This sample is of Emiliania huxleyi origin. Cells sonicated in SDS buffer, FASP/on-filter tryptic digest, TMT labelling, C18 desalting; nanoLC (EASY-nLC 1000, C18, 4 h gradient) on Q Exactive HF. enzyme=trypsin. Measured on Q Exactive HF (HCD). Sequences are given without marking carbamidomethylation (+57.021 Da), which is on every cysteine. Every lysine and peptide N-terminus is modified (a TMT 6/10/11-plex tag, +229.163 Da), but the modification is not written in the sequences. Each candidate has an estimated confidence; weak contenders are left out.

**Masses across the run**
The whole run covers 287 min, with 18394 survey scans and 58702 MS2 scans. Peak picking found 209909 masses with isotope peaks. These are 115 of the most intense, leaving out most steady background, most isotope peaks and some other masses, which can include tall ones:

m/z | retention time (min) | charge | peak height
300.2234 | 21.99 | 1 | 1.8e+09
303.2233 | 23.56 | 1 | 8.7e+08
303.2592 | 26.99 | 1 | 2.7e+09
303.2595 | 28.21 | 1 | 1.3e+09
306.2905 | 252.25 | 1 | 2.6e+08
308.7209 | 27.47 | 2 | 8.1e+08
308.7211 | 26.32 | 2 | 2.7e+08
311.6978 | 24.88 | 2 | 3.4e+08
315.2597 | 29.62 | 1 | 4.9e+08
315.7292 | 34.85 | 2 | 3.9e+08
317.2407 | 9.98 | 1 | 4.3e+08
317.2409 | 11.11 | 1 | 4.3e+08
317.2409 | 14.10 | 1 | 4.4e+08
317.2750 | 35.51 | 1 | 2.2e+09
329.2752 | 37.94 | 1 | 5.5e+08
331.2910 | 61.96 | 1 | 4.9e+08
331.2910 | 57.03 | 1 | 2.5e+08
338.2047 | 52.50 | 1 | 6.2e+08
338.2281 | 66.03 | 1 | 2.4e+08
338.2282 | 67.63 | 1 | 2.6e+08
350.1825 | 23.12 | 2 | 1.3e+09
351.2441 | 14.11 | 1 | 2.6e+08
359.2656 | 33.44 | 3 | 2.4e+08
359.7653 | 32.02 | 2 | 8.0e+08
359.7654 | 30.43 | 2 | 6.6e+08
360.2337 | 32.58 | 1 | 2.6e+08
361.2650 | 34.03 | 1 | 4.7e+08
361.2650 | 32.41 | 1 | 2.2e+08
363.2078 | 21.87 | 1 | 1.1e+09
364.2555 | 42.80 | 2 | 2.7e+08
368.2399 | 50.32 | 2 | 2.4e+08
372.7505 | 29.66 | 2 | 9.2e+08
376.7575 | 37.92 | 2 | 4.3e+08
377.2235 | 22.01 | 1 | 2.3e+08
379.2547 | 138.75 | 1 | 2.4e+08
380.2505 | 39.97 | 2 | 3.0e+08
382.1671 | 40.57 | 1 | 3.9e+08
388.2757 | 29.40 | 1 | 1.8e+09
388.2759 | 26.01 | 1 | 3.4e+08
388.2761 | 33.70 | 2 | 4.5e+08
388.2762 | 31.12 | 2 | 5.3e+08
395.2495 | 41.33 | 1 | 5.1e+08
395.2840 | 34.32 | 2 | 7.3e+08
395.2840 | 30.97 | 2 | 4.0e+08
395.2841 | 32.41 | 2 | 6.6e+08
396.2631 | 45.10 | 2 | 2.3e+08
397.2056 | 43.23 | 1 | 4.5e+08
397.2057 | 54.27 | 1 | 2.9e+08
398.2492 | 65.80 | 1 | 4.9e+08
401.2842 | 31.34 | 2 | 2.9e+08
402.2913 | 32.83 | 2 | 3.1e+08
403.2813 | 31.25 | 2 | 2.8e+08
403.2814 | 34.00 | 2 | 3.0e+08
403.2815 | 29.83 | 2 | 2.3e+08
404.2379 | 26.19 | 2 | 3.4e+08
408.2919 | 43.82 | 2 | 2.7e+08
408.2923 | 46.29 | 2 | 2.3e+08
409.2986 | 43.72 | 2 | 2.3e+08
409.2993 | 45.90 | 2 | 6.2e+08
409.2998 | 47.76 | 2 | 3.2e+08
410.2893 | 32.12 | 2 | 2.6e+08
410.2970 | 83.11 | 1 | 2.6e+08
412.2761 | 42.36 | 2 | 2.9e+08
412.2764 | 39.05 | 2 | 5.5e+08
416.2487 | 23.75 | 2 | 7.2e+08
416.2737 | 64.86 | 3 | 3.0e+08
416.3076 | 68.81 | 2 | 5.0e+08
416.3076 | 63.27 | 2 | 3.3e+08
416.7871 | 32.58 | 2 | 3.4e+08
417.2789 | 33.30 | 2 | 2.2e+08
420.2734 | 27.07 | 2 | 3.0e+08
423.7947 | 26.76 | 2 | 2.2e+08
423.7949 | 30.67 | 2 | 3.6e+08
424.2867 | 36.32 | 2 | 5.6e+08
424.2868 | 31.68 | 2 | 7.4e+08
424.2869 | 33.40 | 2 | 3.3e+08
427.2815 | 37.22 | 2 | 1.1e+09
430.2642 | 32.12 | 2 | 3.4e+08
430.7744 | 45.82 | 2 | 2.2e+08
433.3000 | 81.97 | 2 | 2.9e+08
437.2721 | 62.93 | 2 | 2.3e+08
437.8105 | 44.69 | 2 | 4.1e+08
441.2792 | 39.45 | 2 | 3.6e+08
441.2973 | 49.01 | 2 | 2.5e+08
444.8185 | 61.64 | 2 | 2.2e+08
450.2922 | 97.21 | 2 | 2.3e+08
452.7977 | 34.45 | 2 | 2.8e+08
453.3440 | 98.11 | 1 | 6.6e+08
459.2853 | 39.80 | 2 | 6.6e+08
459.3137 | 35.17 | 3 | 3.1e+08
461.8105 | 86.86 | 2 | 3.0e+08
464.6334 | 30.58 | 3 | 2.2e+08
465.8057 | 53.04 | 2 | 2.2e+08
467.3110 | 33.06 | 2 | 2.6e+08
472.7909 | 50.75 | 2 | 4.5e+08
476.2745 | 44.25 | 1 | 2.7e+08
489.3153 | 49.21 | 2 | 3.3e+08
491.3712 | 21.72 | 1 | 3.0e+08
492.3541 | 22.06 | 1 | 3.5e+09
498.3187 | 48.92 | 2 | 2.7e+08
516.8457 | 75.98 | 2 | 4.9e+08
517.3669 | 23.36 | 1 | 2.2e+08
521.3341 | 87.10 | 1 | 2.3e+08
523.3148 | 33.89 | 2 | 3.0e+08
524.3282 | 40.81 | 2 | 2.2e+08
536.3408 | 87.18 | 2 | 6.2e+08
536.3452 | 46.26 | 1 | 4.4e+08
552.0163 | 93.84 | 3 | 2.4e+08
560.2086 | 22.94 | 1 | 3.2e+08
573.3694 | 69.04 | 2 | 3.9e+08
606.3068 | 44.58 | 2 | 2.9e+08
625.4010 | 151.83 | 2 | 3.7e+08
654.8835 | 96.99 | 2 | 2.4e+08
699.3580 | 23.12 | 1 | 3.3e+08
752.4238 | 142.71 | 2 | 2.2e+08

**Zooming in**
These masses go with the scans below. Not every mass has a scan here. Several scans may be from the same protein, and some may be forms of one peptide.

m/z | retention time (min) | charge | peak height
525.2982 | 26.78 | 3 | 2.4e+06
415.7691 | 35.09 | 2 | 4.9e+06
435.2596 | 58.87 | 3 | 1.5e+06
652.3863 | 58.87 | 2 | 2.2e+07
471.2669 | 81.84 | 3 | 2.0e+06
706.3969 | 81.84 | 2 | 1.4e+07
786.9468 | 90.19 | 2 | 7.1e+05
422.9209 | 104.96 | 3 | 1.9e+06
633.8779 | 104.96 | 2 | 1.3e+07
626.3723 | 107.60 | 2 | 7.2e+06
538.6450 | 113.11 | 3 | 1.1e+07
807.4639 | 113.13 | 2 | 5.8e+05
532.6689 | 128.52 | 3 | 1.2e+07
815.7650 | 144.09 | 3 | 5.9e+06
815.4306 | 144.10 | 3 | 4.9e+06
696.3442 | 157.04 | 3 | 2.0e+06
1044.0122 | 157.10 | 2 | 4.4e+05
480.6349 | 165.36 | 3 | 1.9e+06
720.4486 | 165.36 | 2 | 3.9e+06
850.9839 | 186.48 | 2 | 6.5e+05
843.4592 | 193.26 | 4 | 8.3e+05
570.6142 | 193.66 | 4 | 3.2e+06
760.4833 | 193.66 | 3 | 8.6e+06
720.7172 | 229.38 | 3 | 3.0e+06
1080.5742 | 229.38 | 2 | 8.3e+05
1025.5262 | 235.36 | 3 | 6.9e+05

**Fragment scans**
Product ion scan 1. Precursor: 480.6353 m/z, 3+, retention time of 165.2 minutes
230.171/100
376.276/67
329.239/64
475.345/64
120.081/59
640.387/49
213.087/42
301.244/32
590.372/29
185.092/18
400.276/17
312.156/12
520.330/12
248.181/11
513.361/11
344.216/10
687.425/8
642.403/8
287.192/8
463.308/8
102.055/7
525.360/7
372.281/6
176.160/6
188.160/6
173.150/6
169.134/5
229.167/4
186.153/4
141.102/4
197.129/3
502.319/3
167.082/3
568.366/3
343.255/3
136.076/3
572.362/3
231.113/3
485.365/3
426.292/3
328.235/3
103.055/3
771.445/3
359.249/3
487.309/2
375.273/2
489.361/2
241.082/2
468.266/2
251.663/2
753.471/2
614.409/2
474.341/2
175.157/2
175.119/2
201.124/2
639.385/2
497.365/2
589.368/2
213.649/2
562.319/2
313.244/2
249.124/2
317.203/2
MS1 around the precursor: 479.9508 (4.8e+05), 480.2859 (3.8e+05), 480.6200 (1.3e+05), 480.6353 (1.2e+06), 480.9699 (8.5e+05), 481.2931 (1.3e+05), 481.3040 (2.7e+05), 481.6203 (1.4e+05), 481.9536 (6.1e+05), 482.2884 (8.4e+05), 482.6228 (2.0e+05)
Fragment annotation: y1 +K at 376.276 | y2 +V at 475.345 | y3 +D at 590.372 | y4 +P at 687.425 | y4^2+ at 344.216 | b1 +V at 329.239 | b2 +P at 426.292 | b3 +V at 525.360 | b4 +D at 640.387 | b5 +L at 753.471 | y1-17 at 359.249 | y3-18 at 572.362 | a1 at 301.244 | a3 at 497.365 | internal PV-28 at 169.134 | internal PD-28 at 185.092 | internal PV at 197.129 | internal PD at 213.087 | internal PVD at 312.156 | tag ion at 230.171
Leading candidate: VPVDLPDVK
Estimated probability: 99%
Not ruled out: none in contention
Protein: ATP-dependent metalloprotease FtsH (EMIHUDRAFT_427625, R1BZN1)

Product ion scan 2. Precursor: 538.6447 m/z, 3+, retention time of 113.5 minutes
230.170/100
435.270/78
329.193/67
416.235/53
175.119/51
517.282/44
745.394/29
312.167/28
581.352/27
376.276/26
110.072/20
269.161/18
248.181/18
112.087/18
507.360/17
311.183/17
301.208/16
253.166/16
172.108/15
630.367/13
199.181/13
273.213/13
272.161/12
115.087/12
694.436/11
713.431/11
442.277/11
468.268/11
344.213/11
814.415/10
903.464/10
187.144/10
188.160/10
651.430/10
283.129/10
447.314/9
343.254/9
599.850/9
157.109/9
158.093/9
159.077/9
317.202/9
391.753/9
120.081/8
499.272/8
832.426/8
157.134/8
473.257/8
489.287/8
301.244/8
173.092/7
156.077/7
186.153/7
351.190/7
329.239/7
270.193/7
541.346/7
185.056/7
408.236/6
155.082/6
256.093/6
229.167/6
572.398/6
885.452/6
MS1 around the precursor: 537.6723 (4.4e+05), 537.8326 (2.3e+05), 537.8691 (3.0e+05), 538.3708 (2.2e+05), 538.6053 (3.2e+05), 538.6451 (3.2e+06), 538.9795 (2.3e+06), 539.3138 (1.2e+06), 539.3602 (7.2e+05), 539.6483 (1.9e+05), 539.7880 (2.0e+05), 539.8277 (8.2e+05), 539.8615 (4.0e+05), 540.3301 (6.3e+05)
Fragment annotation: y1 +R at 175.119 | y3 +PG at 329.193 | y7^2+ at 391.753 | y8^2+ +S at 435.270 | y11^2+ +TLD at 599.850 | b1 +A at 301.208 | b2 +D at 416.235 | b3 +T at 517.282 | b4 +L at 630.367 | b5 +D at 745.394 | b6 +S at 832.426 | b7 +A at 903.464 | y1-18 at 157.109 | y1-17 at 158.093 | y3-18 at 311.183 | y3-17 at 312.167 | y4-17 at 468.268 | y5-17 at 581.352 | y6-17 at 694.436 | b3-18 at 499.272 | b6-18 at 814.415 | b7-18 at 885.452 | a1 at 273.213 | a3 at 489.287 | internal PG at 155.082 | internal SA at 159.077 | internal LR at 270.193 | internal SAL at 272.161 | immonium R-17 at 112.087 | tag ion at 230.170
Leading candidate: ADTLDSALLRPGR
Estimated probability: 99%
Not ruled out: none in contention
Protein: ATP-dependent metalloprotease FtsH (EMIHUDRAFT_427625, R1BZN1)

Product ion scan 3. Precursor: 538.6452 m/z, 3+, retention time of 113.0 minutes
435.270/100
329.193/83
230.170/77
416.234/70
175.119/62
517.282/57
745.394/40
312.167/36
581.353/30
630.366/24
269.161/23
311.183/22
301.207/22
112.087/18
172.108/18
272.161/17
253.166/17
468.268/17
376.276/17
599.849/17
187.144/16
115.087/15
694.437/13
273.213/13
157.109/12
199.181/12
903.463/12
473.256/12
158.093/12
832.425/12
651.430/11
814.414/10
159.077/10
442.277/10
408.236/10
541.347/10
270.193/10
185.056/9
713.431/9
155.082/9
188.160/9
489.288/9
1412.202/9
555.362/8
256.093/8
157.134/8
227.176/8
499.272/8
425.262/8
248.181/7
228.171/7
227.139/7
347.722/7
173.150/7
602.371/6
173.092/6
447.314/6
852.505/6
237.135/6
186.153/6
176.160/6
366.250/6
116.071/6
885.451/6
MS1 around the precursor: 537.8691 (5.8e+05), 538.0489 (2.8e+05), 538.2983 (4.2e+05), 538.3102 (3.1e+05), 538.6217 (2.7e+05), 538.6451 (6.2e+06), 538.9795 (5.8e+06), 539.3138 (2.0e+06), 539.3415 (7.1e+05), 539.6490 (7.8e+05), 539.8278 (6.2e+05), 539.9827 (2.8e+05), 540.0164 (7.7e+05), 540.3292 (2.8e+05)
The same precursor as scan 2. Shared peaks include scan 2's b4, b5, b6, b7, y1, y3, y8^2+ and y11^2+.
Fragment annotation: y1 +R at 175.119 | y3 +PG at 329.193 | y8^2+ at 435.270 | y11^2+ +TLD at 599.849 | b1 +A at 301.207 | b2 +D at 416.234 | b3 +T at 517.282 | b4 +L at 630.366 | b5 +D at 745.394 | b6 +S at 832.425 | b7 +A at 903.463 | y1-18 at 157.109 | y1-17 at 158.093 | y3-18 at 311.183 | y3-17 at 312.167 | y4-17 at 468.268 | y5-17 at 581.353 | y6-17 at 694.437 | y6-17^2+ at 347.722 | y8-17 at 852.505 | b3-18 at 499.272 | b6-18 at 814.414 | b7-18 at 885.451 | a1 at 273.213 | a3 at 489.288 | a4 at 602.371 | internal PG at 155.082 | internal SA at 159.077 | internal LL-28 at 199.181 | internal LL at 227.176 | internal LR at 270.193 | internal SAL at 272.161 | immonium R-17 at 112.087 | tag ion at 230.170
Leading candidate: ADTLDSALLRPGR
Estimated probability: 99%
Not ruled out: none in contention
Protein: ATP-dependent metalloprotease FtsH (EMIHUDRAFT_427625, R1BZN1)

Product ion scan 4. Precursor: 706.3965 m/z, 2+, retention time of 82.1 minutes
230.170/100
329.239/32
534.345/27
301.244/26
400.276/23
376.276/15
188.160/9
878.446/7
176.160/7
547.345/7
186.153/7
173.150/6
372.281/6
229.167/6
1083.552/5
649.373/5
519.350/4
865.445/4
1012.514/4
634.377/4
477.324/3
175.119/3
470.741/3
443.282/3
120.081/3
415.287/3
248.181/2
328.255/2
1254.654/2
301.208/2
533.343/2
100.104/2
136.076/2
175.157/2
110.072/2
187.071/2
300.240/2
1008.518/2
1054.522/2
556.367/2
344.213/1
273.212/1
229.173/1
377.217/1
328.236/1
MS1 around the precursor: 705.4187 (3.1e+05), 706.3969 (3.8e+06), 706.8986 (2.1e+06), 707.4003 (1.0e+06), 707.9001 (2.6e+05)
Fragment annotation: y1 +K at 376.276 | y2 +T at 477.324 | y3 +G at 534.345 | y4 +D at 649.373 | y6 +SE at 865.445 | y7 +F at 1012.514 | y8 +A at 1083.552 | b1 +V at 329.239 | b2 +A at 400.276 | b3 +F at 547.345 | b4 +S at 634.377 | b6 +ED at 878.446 | a1 at 301.244 | a2 at 372.281 | a3 at 519.350 | immonium F at 120.081 | tag ion at 230.170
Leading candidate: VAFSEDGTK
Estimated probability: 99%
Not ruled out: none in contention
Protein: ATP-dependent metalloprotease FtsH (EMIHUDRAFT_427625, R1BZN1)

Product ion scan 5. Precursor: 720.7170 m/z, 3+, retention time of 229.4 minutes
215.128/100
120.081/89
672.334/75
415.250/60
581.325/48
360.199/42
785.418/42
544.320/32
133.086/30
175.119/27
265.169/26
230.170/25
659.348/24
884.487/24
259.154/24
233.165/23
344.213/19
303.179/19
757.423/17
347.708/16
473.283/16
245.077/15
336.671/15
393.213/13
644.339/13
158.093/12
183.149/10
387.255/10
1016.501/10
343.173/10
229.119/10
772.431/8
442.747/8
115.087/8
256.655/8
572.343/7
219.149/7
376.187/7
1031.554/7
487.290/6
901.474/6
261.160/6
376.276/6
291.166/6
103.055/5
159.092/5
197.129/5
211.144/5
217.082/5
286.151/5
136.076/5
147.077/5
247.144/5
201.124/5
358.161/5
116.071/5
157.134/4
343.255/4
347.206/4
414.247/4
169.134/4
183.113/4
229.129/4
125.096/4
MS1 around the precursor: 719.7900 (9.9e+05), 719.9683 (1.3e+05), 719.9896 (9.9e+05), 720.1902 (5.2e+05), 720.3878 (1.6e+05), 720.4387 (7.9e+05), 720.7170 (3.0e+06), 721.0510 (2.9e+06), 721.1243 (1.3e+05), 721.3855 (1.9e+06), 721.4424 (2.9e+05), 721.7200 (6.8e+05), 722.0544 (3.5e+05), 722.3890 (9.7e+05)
Fragment annotation: y1 +R at 175.119 | y3 +GA at 303.179 | y4 +G at 360.199 | y5 +I at 473.283 | y6 +A at 544.320 | y7 +D at 659.348 | y8 +I at 772.431 | y9 +E at 901.474 | y10 +D at 1016.501 | b1 +N at 344.213 | b2 +A at 415.250 | b4 +PC at 672.334 | b5 +I at 785.418 | b6 +V at 884.487 | b7 +F at 1031.554 | y1-17 at 158.093 | y2-17 at 229.129 | y3-17 at 286.151 | y4-17 at 343.173 | a2 at 387.255 | a4 at 644.339 | a5 at 757.423 | internal ID-28 at 201.124 | internal DE-28 at 217.082 | internal VF-28 at 219.149 | internal ID at 229.119 | internal FI-28 at 233.165 | internal DE at 245.077 | internal VF at 247.144 | internal FI at 261.160 | internal IDE at 358.161 | internal FID at 376.187 | immonium F at 120.081 | tag ion at 230.170
Leading candidate: NAPCIVFIDEIDAIGGAR
Estimated probability: 99%
Not ruled out: none in contention
Protein: ATP-dependent metalloprotease FtsH (EMIHUDRAFT_427625, R1BZN1)

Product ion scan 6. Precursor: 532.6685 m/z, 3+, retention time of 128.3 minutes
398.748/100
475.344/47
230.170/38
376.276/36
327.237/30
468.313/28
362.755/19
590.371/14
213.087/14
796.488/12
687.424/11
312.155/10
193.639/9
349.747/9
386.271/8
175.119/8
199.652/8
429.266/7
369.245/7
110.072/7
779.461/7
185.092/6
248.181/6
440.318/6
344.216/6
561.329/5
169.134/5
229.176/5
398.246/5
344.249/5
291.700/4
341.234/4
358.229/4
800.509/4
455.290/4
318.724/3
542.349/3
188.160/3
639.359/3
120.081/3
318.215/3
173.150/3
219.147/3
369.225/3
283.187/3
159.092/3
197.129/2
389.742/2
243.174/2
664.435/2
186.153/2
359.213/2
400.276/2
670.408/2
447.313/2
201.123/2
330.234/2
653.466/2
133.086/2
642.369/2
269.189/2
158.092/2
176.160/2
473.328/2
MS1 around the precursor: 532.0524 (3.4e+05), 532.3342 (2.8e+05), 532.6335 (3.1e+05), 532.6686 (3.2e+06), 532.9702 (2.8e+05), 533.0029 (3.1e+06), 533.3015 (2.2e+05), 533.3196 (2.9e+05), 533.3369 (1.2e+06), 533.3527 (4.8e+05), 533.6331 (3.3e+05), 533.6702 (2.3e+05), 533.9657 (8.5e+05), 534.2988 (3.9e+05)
Relative to scan 1, the neutral mass is about 156.10 Da heavier. Recurring here: scan 1's y1, y2, y3, y4 and y4^2+. Shifted by that mass: that scan's b4 to 796.488 (b5 here).
Fragment annotation: y1 +K at 376.276 | y2 +V at 475.344 | y3 +D at 590.371 | y4 +P at 687.424 | y4^2+ at 344.216 | y5 +L at 800.509 | b1 +R at 386.271 | b1^2+ at 193.639 | b2^2+ +V at 243.174 | b3^2+ +P at 291.700 | b4^2+ +V at 341.234 | b5 +D at 796.488 | b5^2+ at 398.748 | b6^2+ +L at 455.290 | b8^2+ +PD at 561.329 | b2-17 at 468.313 | b3-17^2+ at 283.187 | b4-17 at 664.435 | b5-17 at 779.461 | b5-18^2+ at 389.742 | internal VP-28 at 169.134 | internal PD-28 at 185.092 | internal VP at 197.129 | internal PD at 213.087 | internal PVD at 312.155 | tag ion at 230.170
Leading candidate: RVPVDLPDVK
Estimated probability: 99%
Not ruled out: none in contention
Protein: ATP-dependent metalloprotease FtsH (EMIHUDRAFT_427625, R1BZN1)

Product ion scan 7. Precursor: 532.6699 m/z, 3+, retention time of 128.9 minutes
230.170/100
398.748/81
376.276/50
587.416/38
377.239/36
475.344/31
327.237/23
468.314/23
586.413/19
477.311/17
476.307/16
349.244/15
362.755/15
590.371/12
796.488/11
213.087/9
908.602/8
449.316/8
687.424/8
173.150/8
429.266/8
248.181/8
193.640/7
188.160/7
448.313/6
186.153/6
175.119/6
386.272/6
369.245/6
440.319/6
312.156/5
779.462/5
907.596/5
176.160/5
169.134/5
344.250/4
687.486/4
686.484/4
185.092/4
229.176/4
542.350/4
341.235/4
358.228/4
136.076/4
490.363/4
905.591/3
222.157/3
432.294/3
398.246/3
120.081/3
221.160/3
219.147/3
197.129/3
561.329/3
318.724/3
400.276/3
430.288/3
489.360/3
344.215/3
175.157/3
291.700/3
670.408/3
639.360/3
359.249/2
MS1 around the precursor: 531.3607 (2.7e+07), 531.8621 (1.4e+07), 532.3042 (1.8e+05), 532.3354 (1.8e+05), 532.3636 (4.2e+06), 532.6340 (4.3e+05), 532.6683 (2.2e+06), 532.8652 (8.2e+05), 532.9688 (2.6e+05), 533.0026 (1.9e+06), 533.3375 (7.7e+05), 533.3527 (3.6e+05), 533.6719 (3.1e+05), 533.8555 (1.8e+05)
The same precursor as scan 6. The peaks in common include scan 6's b5, b5^2+, b8^2+, y1, y2, y3, y4 and y4^2+.
Fragment annotation: y1 +K at 376.276 | y2 +V at 475.344 | y3 +D at 590.371 | y4 +P at 687.424 | y4^2+ at 344.215 | b1 +R at 386.272 | b1^2+ at 193.640 | b3^2+ +VP at 291.700 | b4^2+ +V at 341.235 | b5 +D at 796.488 | b5^2+ at 398.748 | b8^2+ +LPD at 561.329 | y1-17 at 359.249 | b2-17 at 468.314 | b5-17 at 779.462 | internal PVD at 312.156 | tag ion at 230.170
Leading candidate: RVPVDLPDVK
Estimated probability: 99%
Not ruled out: none in contention
Protein: ATP-dependent metalloprotease FtsH (EMIHUDRAFT_427625, R1BZN1)

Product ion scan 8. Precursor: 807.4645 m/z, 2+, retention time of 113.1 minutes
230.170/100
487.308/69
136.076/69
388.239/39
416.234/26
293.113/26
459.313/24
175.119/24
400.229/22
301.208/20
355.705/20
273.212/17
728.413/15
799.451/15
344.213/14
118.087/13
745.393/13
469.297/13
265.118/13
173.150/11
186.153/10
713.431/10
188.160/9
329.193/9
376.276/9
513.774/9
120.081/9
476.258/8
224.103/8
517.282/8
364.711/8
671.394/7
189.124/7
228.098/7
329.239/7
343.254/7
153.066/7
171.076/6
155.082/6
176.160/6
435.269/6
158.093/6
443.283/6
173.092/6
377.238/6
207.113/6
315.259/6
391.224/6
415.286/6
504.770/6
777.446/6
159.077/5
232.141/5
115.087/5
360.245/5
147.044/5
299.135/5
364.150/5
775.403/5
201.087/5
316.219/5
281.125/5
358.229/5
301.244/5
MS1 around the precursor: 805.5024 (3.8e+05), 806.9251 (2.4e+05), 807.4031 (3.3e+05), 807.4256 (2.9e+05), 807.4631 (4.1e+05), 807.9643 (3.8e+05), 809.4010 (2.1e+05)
Same neutral mass as scan 3, at another charge and at about the same time. The peaks in common include that scan's b1, b2, b3, b5, y1, y3 and y8^2+.
Fragment annotation: y1 +R at 175.119 | y2 +G at 232.141 | y3 +P at 329.193 | y8^2+ at 435.269 | b1 +A at 301.208 | b2 +D at 416.234 | b3 +T at 517.282 | b5 +LD at 745.393 | y1-17 at 158.093 | a1 at 273.212 | a2 at 388.239 | tag ion at 230.170
Leading candidate: ADTLDSALLRPGR
Estimated probability: 99%
Not ruled out: none in contention
Protein: ATP-dependent metalloprotease FtsH (EMIHUDRAFT_427625, R1BZN1)

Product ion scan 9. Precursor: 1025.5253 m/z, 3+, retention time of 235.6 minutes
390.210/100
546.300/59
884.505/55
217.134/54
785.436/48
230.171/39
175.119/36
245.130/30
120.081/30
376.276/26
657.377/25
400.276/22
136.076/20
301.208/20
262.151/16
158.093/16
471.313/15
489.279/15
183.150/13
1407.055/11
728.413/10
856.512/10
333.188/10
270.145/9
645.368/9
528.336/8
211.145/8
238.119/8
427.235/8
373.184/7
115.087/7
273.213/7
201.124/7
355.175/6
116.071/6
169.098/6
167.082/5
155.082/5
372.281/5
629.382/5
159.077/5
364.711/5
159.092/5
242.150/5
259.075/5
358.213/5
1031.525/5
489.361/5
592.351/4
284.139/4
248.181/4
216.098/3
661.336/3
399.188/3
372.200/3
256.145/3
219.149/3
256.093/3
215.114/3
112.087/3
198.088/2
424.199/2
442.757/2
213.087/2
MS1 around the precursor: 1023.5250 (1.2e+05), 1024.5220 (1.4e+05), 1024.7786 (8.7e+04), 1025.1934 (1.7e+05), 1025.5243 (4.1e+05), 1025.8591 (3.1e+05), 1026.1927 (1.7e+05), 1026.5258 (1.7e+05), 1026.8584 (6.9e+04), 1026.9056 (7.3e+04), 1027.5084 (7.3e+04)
Fragment annotation: y1 +R at 175.119 | y2 +S at 262.151 | y3 +A at 333.188 | y4 +G at 390.210 | y5 +V at 489.279 | y6 +G at 546.300 | y7 +V at 645.368 | b1 +A at 301.208 | b2 +V at 400.276 | b3 +A at 471.313 | b4 +G at 528.336 | b5 +E at 657.377 | b6 +A at 728.413 | b7 +G at 785.436 | b8 +V at 884.505 | y1-17 at 158.093 | y4-18 at 372.200 | y4-17 at 373.184 | a1 at 273.213 | a2 at 372.281 | a5 at 629.382 | a8 at 856.512 | internal SA at 159.077 | internal ASG-18 at 198.088 | internal IS at 201.124 | internal ASG at 216.098 | internal PF-28 at 217.134 | internal PF at 245.130 | internal PFI at 358.213 | immonium R-17 at 112.087 | immonium F at 120.081 | tag ion at 230.171
Leading candidate: AVAGEAGVPFISASGSEFVEM[Oxidation]FVGVGASR isolated at M+1
Estimated probability: 98%
Not ruled out: none in contention
Protein: ATP-dependent metalloprotease FtsH (EMIHUDRAFT_427625, R1BZN1)

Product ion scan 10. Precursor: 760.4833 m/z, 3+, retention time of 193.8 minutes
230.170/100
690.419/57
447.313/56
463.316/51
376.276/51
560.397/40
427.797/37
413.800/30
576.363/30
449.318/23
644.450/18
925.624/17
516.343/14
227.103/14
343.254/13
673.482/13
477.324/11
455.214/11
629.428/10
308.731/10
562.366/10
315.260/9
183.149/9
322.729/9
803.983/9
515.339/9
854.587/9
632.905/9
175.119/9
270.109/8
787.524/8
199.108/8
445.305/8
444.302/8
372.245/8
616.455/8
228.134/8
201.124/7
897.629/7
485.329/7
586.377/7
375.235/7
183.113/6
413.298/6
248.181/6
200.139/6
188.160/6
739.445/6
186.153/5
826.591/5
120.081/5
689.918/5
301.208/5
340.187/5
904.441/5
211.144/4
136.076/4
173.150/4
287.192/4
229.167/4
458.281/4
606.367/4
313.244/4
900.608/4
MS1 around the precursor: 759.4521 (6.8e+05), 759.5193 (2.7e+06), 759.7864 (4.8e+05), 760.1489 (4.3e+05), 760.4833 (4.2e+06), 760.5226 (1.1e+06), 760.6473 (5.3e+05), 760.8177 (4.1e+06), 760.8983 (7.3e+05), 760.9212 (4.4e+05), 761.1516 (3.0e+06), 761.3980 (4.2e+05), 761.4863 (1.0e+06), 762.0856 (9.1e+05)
Fragment annotation: y1 +K at 376.276 | y2 +A at 447.313 | y3 +I at 560.397 | y4 +I at 673.482 | y5 +N at 787.524 | y6 +L at 900.608 | b1 +G at 287.192 | b2 +K at 644.450 | b2^2+ at 322.729 | b4 +PL at 854.587 | b4^2+ at 427.797 | b5 +A at 925.624 | b5^2+ at 463.316 | b7^2+ +PE at 576.363 | b8^2+ +L at 632.905 | b9^2+ +D at 690.419 | b11^2+ +LN at 803.983 | a2 at 616.455 | a4 at 826.591 | a5 at 897.629 | internal PL-28 at 183.149 | internal PE-28 at 199.108 | internal LN-28 at 200.139 | internal PL at 211.144 | internal PE at 227.103 | internal LN at 228.134 | internal PEL at 340.187 | internal PELD at 455.214 | tag ion at 230.170
Leading candidate: GKPLAPELDLNIIAK
Estimated probability: 99%
Not ruled out: none in contention
Protein: ATP-dependent metalloprotease FtsH (EMIHUDRAFT_427625, R1BZN1)

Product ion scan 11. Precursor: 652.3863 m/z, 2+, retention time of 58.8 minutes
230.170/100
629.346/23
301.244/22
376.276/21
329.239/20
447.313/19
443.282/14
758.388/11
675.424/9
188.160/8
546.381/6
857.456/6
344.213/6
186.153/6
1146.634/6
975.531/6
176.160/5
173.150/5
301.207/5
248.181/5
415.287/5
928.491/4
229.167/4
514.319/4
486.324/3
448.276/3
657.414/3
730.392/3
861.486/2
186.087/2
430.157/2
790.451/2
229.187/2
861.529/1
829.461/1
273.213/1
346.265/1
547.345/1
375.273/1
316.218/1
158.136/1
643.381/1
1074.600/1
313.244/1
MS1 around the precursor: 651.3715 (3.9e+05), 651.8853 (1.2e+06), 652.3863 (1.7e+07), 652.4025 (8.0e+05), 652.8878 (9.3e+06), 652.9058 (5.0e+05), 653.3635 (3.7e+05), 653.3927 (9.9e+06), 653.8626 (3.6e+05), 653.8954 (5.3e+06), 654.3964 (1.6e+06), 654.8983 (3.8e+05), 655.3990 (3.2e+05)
Fragment annotation: y1 +K at 376.276 | y2 +A at 447.313 | y3 +V at 546.381 | y4 +E at 675.424 | y5 +D at 790.451 | y6 +A at 861.486 | y7 +N at 975.531 | b1 +V at 329.239 | b2 +N at 443.282 | b3 +A at 514.319 | b4 +D at 629.346 | b5 +E at 758.388 | b6 +V at 857.456 | b7 +A at 928.491 | y4-18 at 657.414 | a1 at 301.244 | a2 at 415.287 | a3 at 486.324 | a5 at 730.392 | a6 at 829.461 | parent-18^2+ at 643.381 | internal NA at 186.087 | internal NADE at 430.157 | tag ion at 230.170
Leading candidate: VNADEVAK
Estimated probability: 99%
Not ruled out: none in contention
Protein: ATP-dependent metalloprotease FtsH (EMIHUDRAFT_427625, R1BZN1)

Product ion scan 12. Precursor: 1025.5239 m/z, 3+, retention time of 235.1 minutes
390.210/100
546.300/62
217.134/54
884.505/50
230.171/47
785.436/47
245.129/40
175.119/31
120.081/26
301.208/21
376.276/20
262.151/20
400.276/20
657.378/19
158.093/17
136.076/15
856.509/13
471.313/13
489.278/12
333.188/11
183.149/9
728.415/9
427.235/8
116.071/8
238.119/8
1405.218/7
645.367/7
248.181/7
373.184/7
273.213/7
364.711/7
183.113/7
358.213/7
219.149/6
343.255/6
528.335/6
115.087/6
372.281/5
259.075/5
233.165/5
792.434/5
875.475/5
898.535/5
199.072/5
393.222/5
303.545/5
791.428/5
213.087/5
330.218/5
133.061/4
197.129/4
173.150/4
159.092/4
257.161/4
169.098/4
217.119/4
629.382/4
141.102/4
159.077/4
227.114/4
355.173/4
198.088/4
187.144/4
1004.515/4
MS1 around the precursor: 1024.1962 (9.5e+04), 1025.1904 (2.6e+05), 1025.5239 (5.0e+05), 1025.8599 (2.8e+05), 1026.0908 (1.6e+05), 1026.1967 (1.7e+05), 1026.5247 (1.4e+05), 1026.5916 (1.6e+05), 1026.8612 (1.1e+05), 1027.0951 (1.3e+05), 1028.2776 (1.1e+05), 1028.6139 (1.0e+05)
Fragment annotation: y1 +R at 175.119 | y2 +S at 262.151 | y3 +A at 333.188 | y4 +G at 390.210 | y5 +V at 489.278 | y6 +G at 546.300 | y7 +V at 645.367 | y8 +F at 792.434 | b1 +A at 301.208 | b2 +V at 400.276 | b3 +A at 471.313 | b4 +G at 528.335 | b5 +E at 657.378 | b6 +A at 728.415 | b7 +G at 785.436 | b8 +V at 884.505 | y1-17 at 158.093 | y4-17 at 373.184 | y9-64 at 875.475 | y10-64 at 1004.515 | a1 at 273.213 | a2 at 372.281 | a5 at 629.382 | a8 at 856.509 | internal SA at 159.077 | internal VP at 197.129 | internal PF-28 at 217.134 | internal PF at 245.129 | internal PFI at 358.213 | immonium F at 120.081 | tag ion at 230.171
Leading candidate: AVAGEAGVPFISASGSEFVEM[Oxidation]FVGVGASR isolated at M+1
Estimated probability: 98%
Not ruled out: none in contention
Protein: ATP-dependent metalloprotease FtsH (EMIHUDRAFT_427625, R1BZN1)

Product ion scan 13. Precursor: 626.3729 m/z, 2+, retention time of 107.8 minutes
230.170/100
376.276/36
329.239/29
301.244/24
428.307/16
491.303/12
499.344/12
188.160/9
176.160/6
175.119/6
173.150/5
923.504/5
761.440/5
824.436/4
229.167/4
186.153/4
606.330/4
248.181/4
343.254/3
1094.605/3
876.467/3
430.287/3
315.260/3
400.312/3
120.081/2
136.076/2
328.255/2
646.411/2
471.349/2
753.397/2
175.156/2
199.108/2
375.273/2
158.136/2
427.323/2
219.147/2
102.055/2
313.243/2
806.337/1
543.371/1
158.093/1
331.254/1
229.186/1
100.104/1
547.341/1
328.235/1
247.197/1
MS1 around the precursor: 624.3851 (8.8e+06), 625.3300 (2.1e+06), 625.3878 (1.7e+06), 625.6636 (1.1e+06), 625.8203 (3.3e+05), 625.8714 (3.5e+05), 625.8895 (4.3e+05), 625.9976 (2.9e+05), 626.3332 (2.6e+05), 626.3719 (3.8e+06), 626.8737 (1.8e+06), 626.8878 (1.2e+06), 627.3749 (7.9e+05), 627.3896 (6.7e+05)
Fragment annotation: y1 +K at 376.276 | y2 +D at 491.303 | y3 +D at 606.330 | y4 +F at 753.397 | y5 +A at 824.436 | y6 +V at 923.504 | b1 +V at 329.239 | b2 +V at 428.307 | b3 +A at 499.344 | b4 +F at 646.411 | b5 +D at 761.440 | b6 +D at 876.467 | a1 at 301.244 | a2 at 400.312 | a3 at 471.349 | immonium F at 120.081 | tag ion at 230.170
Leading candidate: VVAFDDK
Estimated probability: 99%
Not ruled out: none in contention
Protein: ATP-dependent metalloprotease FtsH (EMIHUDRAFT_427625, R1BZN1)

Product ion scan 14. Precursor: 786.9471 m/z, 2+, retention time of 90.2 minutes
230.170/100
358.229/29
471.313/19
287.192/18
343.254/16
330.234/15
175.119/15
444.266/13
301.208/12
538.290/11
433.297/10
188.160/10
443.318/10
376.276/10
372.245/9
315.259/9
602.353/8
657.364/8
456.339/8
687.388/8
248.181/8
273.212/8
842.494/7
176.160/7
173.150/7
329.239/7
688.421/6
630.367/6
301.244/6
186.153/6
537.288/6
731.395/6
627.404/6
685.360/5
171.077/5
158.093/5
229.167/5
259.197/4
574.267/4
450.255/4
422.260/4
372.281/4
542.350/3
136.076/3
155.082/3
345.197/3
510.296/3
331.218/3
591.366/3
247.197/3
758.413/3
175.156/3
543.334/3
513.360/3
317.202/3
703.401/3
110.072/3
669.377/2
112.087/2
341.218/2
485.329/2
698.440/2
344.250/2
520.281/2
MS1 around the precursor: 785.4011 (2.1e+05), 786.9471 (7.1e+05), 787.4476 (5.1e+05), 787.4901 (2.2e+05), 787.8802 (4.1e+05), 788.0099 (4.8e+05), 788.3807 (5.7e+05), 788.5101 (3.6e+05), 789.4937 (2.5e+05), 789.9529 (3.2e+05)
Fragment annotation: y1 +K at 376.276 | y2 +G at 433.297 | y4 +GT at 591.366 | y5 +P at 688.421 | y7 +GP at 842.494 | b1 +G at 287.192 | b2 +A at 358.229 | b3 +I at 471.313 | b4 +M at 602.353 | b5 +E at 731.395 | a1 at 259.197 | a2 at 330.234 | a3 at 443.318 | a5 at 703.401 | tag ion at 230.170
Leading candidate: GAIMEGPPGTGK
Estimated probability: 99%
Not ruled out: none in contention
Protein: ATP-dependent metalloprotease FtsH (EMIHUDRAFT_427625, R1BZN1)

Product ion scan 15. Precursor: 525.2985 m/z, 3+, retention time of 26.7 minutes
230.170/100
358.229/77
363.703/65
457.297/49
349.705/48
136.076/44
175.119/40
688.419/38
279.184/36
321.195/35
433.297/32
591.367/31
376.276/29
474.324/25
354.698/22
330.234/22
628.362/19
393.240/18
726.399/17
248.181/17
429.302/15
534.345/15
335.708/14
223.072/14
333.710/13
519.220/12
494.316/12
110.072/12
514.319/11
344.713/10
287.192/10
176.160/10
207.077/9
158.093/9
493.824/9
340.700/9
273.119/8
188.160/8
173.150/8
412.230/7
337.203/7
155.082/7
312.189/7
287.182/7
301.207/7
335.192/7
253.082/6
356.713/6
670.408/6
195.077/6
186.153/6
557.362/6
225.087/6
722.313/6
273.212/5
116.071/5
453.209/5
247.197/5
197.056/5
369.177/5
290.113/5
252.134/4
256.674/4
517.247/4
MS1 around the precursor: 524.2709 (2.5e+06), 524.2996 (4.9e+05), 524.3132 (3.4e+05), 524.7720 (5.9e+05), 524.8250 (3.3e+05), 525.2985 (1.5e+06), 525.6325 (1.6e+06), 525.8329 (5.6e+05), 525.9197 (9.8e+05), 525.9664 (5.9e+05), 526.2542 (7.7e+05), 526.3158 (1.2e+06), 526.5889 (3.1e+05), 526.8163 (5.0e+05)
Fragment annotation: y1 +K at 376.276 | y2 +G at 433.297 | y3 +T at 534.345 | y4 +G at 591.367 | y5 +P at 688.419 | y5^2+ at 344.713 | y6^2+ +P at 393.240 | b1 +G at 287.192 | b2 +A at 358.229 | y4-18^2+ at 287.182 | y5-18 at 670.408 | y5-18^2+ at 335.708 | a2 at 330.234 | internal GPP at 252.134 | tag ion at 230.170
Leading candidate: GAIMEGPPGTGK isolated at M+1
Estimated probability: 90%
Not ruled out: none in contention
Protein: ATP-dependent metalloprotease FtsH (EMIHUDRAFT_427625, R1BZN1)

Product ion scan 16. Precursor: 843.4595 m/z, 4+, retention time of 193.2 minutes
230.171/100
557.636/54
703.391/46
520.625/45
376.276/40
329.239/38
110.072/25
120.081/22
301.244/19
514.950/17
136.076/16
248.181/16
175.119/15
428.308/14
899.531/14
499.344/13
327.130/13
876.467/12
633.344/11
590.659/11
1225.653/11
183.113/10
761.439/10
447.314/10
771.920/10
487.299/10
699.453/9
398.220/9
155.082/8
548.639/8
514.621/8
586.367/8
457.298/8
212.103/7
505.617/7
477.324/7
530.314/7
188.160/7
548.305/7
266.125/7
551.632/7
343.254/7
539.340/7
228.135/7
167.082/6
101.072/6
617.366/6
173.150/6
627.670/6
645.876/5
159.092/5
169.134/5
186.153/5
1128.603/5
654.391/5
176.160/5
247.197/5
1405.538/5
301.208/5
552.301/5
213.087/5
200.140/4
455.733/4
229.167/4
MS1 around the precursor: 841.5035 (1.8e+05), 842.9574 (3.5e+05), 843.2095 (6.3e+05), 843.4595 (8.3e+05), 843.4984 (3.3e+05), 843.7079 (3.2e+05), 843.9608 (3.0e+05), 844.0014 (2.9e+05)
Fragment annotation: y1 +R at 175.119 | y4 +AQL at 487.299 | y5 +V at 586.367 | y6 +L at 699.453 | y8 +AE at 899.531 | y11 +GGD at 1128.603 | y12 +P at 1225.653 | b1 +V at 329.239 | b2 +V at 428.308 | b3 +A at 499.344 | b5 +FD at 761.439 | b6 +D at 876.467 | b7^2+ +K at 617.366 | b8^2+ +G at 645.876 | b9^2+ +D at 703.391 | b10^2+ +H at 771.920 | b10^3+ at 514.950 | b11^3+ +Q at 557.636 | b12^3+ +V at 590.659 | b13^3+ +Q at 633.344 | a1 at 301.244 | internal PG at 155.082 | internal QV-28 at 200.140 | internal PGG at 212.103 | internal QV at 228.135 | internal HQ at 266.125 | internal PGGD at 327.130 | internal DKG at 530.314 | immonium Q at 101.072 | immonium H at 110.072 | immonium F at 120.081 | tag ion at 230.171
Leading candidate: VVAFDDKGDHQVQVFPGGDAELVAQLR isolated at M+2
Estimated probability: 99%
Not ruled out: none in contention
Protein: ATP-dependent metalloprotease FtsH (EMIHUDRAFT_427625, R1BZN1)

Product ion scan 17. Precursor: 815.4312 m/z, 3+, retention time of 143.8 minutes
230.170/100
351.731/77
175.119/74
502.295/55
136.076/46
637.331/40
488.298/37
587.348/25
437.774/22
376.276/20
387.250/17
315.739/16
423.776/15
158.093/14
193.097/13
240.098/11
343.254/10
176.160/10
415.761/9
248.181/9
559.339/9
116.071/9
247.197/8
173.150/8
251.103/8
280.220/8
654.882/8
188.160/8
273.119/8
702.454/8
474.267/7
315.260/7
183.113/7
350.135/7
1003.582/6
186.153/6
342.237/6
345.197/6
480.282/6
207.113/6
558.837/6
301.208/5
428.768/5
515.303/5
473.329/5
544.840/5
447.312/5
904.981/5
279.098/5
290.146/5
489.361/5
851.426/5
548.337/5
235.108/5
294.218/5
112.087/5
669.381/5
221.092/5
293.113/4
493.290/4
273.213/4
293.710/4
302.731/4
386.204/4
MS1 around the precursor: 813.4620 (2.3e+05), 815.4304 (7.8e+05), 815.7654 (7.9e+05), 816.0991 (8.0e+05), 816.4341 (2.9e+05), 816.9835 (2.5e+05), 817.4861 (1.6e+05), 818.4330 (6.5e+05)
Fragment annotation: y1 +R at 175.119 | y2 +D at 290.146 | y4 +AI at 474.267 | y5 +Y at 637.331 | y7 +VD at 851.426 | b1^2+ +K at 294.218 | b2 +D at 702.454 | b2^2+ at 351.731 | b3^2+ +A at 387.250 | b4^2+ +T at 437.774 | b5 +E at 1003.582 | b5^2+ at 502.295 | b6^2+ +I at 558.837 | b7^2+ +G at 587.348 | y1-17 at 158.093 | y2-17 at 273.119 | y3-17 at 386.204 | b4-18^2+ at 428.768 | b5-18^2+ at 493.290 | internal GY-28 at 193.097 | internal YA-28 at 207.113 | internal GY at 221.092 | internal YA at 235.108 | internal DY-28 at 251.103 | internal DY at 279.098 | internal YE at 293.113 | internal GYE at 350.135 | immonium R-17 at 112.087 | immonium Y at 136.076 | tag ion at 230.170
Leading candidate: KDATEIGYEQVDYAIDR
Estimated probability: 99%
Not ruled out: none in contention
Protein: ATP-dependent metalloprotease FtsH (EMIHUDRAFT_427625, R1BZN1)

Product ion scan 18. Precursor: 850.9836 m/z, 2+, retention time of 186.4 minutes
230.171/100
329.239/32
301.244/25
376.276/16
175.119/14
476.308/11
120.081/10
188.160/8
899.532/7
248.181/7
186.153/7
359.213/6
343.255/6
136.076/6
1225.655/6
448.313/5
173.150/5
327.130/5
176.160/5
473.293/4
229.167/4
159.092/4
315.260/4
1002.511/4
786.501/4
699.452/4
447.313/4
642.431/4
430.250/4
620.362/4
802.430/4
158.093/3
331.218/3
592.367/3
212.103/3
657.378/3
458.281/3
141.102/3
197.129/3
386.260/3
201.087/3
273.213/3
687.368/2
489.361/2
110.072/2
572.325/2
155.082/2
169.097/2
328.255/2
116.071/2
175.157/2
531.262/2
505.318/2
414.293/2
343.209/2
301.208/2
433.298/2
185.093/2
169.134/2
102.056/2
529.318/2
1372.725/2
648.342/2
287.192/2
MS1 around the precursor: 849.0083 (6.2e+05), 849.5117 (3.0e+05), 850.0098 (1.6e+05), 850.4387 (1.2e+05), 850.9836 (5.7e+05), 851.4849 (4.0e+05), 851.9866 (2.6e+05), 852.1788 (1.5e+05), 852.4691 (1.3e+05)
Fragment annotation: y1 +R at 175.119 | y6 at 699.452 | y8 +AE at 899.532 | y12 at 1225.655 | y13 +F at 1372.725 | b1 +V at 329.239 | b2 +F at 476.308 | b6 at 802.430 | b8 +AE at 1002.511 | y1-17 at 158.093 | a1 at 301.244 | a2 at 448.313 | internal PGG at 212.103 | internal PGGD at 327.130 | immonium E at 102.056 | immonium F at 120.081 | tag ion at 230.171
Leading candidate: VFPGGDAELVAQLR
Estimated probability: 65%
Not ruled out: none in contention
Protein: ATP-dependent metalloprotease FtsH (EMIHUDRAFT_427625, R1BZN1), if the peptide is right

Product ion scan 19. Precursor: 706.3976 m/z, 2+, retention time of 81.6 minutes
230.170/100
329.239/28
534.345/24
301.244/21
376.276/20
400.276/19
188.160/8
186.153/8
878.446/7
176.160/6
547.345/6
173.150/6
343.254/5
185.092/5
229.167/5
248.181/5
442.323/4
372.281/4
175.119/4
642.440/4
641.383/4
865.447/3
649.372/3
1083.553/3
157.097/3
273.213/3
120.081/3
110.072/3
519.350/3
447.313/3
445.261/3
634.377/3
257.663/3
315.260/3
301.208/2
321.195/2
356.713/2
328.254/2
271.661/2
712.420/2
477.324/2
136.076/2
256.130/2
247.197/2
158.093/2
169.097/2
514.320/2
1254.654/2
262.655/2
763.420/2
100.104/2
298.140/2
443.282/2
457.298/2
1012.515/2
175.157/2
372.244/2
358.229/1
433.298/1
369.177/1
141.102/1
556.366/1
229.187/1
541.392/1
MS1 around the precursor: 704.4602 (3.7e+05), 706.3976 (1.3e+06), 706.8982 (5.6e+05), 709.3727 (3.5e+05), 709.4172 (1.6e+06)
The same precursor as scan 4. Shared peaks include that scan's b6, y1, y2, y3, y4, y6, y7 and y8.
Fragment annotation: y1 +K at 376.276 | y2 +T at 477.324 | y3 +G at 534.345 | y4 +D at 649.372 | y6 +SE at 865.447 | y7 +F at 1012.515 | y8 +A at 1083.553 | b1 +V at 329.239 | b2 +A at 400.276 | b3 +F at 547.345 | b4 +S at 634.377 | b5 +E at 763.420 | b6 +D at 878.446 | a1 at 301.244 | a2 at 372.281 | a3 at 519.350 | immonium F at 120.081 | tag ion at 230.170
Leading candidate: VAFSEDGTK
Estimated probability: 99%
Not ruled out: none in contention
Protein: ATP-dependent metalloprotease FtsH (EMIHUDRAFT_427625, R1BZN1)

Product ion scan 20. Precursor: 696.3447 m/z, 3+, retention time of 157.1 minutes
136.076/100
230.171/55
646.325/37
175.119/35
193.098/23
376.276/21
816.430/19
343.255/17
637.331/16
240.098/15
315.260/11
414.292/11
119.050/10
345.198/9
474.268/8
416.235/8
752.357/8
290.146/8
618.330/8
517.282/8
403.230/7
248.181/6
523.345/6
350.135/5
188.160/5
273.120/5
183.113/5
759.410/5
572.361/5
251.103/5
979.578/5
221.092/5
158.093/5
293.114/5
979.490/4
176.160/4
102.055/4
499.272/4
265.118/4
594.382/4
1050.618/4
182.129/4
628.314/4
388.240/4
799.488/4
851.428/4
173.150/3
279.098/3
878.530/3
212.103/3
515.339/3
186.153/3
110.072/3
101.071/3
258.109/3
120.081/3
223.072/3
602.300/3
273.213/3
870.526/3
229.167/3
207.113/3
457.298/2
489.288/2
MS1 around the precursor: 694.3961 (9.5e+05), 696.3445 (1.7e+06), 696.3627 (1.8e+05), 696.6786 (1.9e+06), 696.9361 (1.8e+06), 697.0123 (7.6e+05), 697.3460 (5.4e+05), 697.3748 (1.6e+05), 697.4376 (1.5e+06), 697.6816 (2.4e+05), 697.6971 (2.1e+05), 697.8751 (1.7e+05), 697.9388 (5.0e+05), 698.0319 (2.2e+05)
Relative to scan 17, the neutral mass is about 357.26 Da lighter. The peaks in common include scan 17's y1, y2, y4, y5 and y7. Moved by the same mass: scan 17's b2 to 345.198 (b1 here), b5 to 646.325 (b4 here).
Fragment annotation: y1 +R at 175.119 | y2 +D at 290.146 | y3 +I at 403.230 | y4 +A at 474.268 | y5 +Y at 637.331 | y6 +D at 752.357 | y7 +V at 851.428 | b1 +D at 345.198 | b2 +A at 416.235 | b3 +T at 517.282 | b4 +E at 646.325 | b5 +I at 759.410 | b6 +G at 816.430 | b7 +Y at 979.490 | y1-17 at 158.093 | y2-17 at 273.120 | b3-18 at 499.272 | b4-18 at 628.314 | a2 at 388.240 | a3 at 489.288 | a4 at 618.330 | internal GY-28 at 193.098 | internal GY at 221.092 | internal EQ-18 at 240.098 | internal DY-28 at 251.103 | internal EQ at 258.109 | internal YE-28 at 265.118 | internal DY at 279.098 | internal YE at 293.114 | internal GYE at 350.135 | immonium Q at 101.071 | immonium E at 102.055 | immonium Y at 136.076 | tag ion at 230.171
Leading candidate: DATEIGYEQVDYAIDR
Estimated probability: 99%
Not ruled out: none in contention
Protein: ATP-dependent metalloprotease FtsH (EMIHUDRAFT_427625, R1BZN1)

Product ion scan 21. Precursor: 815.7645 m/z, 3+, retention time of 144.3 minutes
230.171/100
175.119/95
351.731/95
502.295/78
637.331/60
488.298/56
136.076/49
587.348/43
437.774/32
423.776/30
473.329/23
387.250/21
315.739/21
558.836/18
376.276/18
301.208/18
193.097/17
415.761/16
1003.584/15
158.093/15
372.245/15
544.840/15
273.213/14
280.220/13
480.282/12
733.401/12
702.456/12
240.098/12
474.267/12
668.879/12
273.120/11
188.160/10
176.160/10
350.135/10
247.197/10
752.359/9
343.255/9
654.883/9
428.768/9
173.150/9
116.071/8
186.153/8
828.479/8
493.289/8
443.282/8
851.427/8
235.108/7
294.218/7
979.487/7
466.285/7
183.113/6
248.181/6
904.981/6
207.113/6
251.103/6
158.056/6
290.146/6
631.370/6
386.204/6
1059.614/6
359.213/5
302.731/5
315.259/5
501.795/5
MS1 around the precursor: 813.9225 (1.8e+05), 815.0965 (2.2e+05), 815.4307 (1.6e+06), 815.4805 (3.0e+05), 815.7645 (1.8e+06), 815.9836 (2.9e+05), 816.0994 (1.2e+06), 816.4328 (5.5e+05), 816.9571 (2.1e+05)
Fragment annotation: y1 +R at 175.119 | y2 +D at 290.146 | y4 +AI at 474.267 | y5 +Y at 637.331 | y6 +D at 752.359 | y7 +V at 851.427 | y8 +Q at 979.487 | b1^2+ +K at 294.218 | b2 +D at 702.456 | b2^2+ at 351.731 | b3^2+ +A at 387.250 | b4^2+ +T at 437.774 | b5 +E at 1003.584 | b5^2+ at 502.295 | b6^2+ +I at 558.836 | b7^2+ +G at 587.348 | b8^2+ +Y at 668.879 | b9^2+ +E at 733.401 | y1-17 at 158.093 | y2-17 at 273.120 | y3-17 at 386.204 | b4-18^2+ at 428.768 | b5-18^2+ at 493.289 | internal YA-28 at 207.113 | internal YA at 235.108 | internal GYE at 350.135 | immonium Y at 136.076 | tag ion at 230.171
Leading candidate: KDATEIGYEQVDYAIDR isolated at M+1
Estimated probability: 99%
Not ruled out: none in contention
Protein: ATP-dependent metalloprotease FtsH (EMIHUDRAFT_427625, R1BZN1)

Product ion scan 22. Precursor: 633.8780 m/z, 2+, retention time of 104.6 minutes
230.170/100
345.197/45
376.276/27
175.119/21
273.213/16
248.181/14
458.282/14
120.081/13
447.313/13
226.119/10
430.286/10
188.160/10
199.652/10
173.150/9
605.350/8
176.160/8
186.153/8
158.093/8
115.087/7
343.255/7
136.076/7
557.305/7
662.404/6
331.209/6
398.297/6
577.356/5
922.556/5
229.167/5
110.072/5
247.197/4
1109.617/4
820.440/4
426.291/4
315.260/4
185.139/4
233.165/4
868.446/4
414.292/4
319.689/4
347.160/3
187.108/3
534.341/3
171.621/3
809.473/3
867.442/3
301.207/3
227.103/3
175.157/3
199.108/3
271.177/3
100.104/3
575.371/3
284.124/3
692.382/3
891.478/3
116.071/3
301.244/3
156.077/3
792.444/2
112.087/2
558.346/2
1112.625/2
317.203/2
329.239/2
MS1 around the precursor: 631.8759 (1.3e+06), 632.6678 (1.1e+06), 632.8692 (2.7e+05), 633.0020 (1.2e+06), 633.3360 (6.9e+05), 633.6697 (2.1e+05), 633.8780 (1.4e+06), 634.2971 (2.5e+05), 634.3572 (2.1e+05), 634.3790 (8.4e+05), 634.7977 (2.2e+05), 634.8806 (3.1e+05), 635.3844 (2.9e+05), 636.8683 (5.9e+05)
Fragment annotation: y1 +K at 376.276 | y2 +A at 447.313 | y3 +Q at 575.371 | y4 +S at 662.404 | y5 +F at 809.473 | y6 +L at 922.556 | b1 +D at 345.197 | b2 +L at 458.282 | b3 +F at 605.350 | b4 +S at 692.382 | b5 +Q at 820.440 | b6 +A at 891.478 | y3-17 at 558.346 | y5-17 at 792.444 | a1 at 317.203 | a2 at 430.286 | a3 at 577.356 | immonium F at 120.081 | tag ion at 230.170
Leading candidate: DLFSQAK
Estimated probability: 99%
Not ruled out: none in contention
Protein: ATP-dependent metalloprotease FtsH (EMIHUDRAFT_427625, R1BZN1)

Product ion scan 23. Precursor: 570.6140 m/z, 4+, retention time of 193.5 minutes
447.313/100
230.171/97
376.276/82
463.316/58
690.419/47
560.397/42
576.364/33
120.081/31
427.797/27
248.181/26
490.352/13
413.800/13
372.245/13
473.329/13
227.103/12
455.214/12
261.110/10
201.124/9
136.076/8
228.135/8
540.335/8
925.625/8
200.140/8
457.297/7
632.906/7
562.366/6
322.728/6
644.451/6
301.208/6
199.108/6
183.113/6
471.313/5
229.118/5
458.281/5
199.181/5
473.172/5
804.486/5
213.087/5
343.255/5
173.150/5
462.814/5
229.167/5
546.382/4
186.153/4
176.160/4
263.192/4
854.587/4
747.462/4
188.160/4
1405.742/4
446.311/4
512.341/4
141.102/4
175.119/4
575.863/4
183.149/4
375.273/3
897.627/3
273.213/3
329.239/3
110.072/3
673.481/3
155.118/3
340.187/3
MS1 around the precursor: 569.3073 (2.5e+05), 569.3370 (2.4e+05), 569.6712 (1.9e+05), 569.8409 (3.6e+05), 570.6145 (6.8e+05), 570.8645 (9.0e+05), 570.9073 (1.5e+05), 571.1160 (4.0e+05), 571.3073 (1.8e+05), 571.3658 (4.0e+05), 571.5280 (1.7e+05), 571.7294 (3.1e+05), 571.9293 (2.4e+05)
Same neutral mass as scan 10, at another charge and at about the same time. Shared peaks include scan 10's b5^2+, b7^2+, b8^2+, b9^2+, y1, y2, y3 and y4.
Fragment annotation: y1 +K at 376.276 | y2 +A at 447.313 | y3 +I at 560.397 | y4 +I at 673.481 | b2 +GK at 644.451 | b2^2+ at 322.728 | b4 +PL at 854.587 | b4^2+ at 427.797 | b5 +A at 925.625 | b5^2+ at 463.316 | b7^2+ +PE at 576.364 | b8^2+ +L at 632.906 | b9^2+ +D at 690.419 | a5 at 897.627 | internal PE-28 at 199.108 | internal LN-28 at 200.140 | internal LD-28 at 201.124 | internal PE at 227.103 | internal LN at 228.135 | internal LD at 229.118 | internal PEL at 340.187 | internal PELD at 455.214 | tag ion at 230.171
Leading candidate: GKPLAPELDLNIIAK
Estimated probability: 99%
Not ruled out: none in contention
Protein: ATP-dependent metalloprotease FtsH (EMIHUDRAFT_427625, R1BZN1)

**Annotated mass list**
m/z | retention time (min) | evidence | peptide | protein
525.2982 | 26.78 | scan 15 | GAIMEGPPGTGK isolated at M+1 | ATP-dependent metalloprotease FtsH (R1BZN1)
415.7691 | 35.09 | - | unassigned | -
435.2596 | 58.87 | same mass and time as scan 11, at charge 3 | VNADEVAK | ATP-dependent metalloprotease FtsH (R1BZN1)
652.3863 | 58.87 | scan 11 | VNADEVAK | ATP-dependent metalloprotease FtsH (R1BZN1)
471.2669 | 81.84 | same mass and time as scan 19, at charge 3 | VAFSEDGTK | ATP-dependent metalloprotease FtsH (R1BZN1)
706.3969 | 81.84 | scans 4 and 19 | VAFSEDGTK | ATP-dependent metalloprotease FtsH (R1BZN1)
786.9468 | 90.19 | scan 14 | GAIMEGPPGTGK | ATP-dependent metalloprotease FtsH (R1BZN1)
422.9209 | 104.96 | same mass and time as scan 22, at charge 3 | DLFSQAK | ATP-dependent metalloprotease FtsH (R1BZN1)
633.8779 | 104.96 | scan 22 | DLFSQAK | ATP-dependent metalloprotease FtsH (R1BZN1)
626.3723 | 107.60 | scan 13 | VVAFDDK | ATP-dependent metalloprotease FtsH (R1BZN1)
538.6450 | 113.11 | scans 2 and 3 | ADTLDSALLRPGR | ATP-dependent metalloprotease FtsH (R1BZN1)
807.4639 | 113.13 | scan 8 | ADTLDSALLRPGR | ATP-dependent metalloprotease FtsH (R1BZN1)
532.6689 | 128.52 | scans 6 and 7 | RVPVDLPDVK | ATP-dependent metalloprotease FtsH (R1BZN1)
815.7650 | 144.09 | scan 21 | KDATEIGYEQVDYAIDR isolated at M+1 | ATP-dependent metalloprotease FtsH (R1BZN1)
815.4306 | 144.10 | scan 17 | KDATEIGYEQVDYAIDR | ATP-dependent metalloprotease FtsH (R1BZN1)
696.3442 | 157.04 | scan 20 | DATEIGYEQVDYAIDR | ATP-dependent metalloprotease FtsH (R1BZN1)
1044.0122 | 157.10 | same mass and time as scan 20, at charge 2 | DATEIGYEQVDYAIDR | ATP-dependent metalloprotease FtsH (R1BZN1)
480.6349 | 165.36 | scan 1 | VPVDLPDVK | ATP-dependent metalloprotease FtsH (R1BZN1)
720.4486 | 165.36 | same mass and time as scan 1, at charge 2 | VPVDLPDVK | ATP-dependent metalloprotease FtsH (R1BZN1)
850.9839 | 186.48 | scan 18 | VFPGGDAELVAQLR (uncertain) | ATP-dependent metalloprotease FtsH (R1BZN1), if the peptide is right
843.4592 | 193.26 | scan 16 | VVAFDDKGDHQVQVFPGGDAELVAQLR isolated at M+2 | ATP-dependent metalloprotease FtsH (R1BZN1)
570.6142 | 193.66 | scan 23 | GKPLAPELDLNIIAK | ATP-dependent metalloprotease FtsH (R1BZN1)
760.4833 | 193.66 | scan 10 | GKPLAPELDLNIIAK | ATP-dependent metalloprotease FtsH (R1BZN1)
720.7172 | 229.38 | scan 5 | NAPCIVFIDEIDAIGGAR | ATP-dependent metalloprotease FtsH (R1BZN1)
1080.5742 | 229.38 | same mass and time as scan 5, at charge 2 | NAPCIVFIDEIDAIGGAR | ATP-dependent metalloprotease FtsH (R1BZN1)
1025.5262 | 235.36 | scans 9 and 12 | AVAGEAGVPFISASGSEFVEM[Oxidation]FVGVGASR isolated at M+1 | ATP-dependent metalloprotease FtsH (R1BZN1)

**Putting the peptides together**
- Scans 1, 2, 3, 4, 5, 6, 7, 8, 9, 10, 11, 12, 13, 14, 15, 16, 17, 19, 20, 21, 22 and 23: 14 peptides of ATP-dependent metalloprotease FtsH (EMIHUDRAFT_427625, R1BZN1). These scans cover residues 71-114, 230-241, 247-275, 278-284, 286-303, 348-360, 364-373, 385-399 and 423-439 of its 669 residues. Scan 18 may belong here too.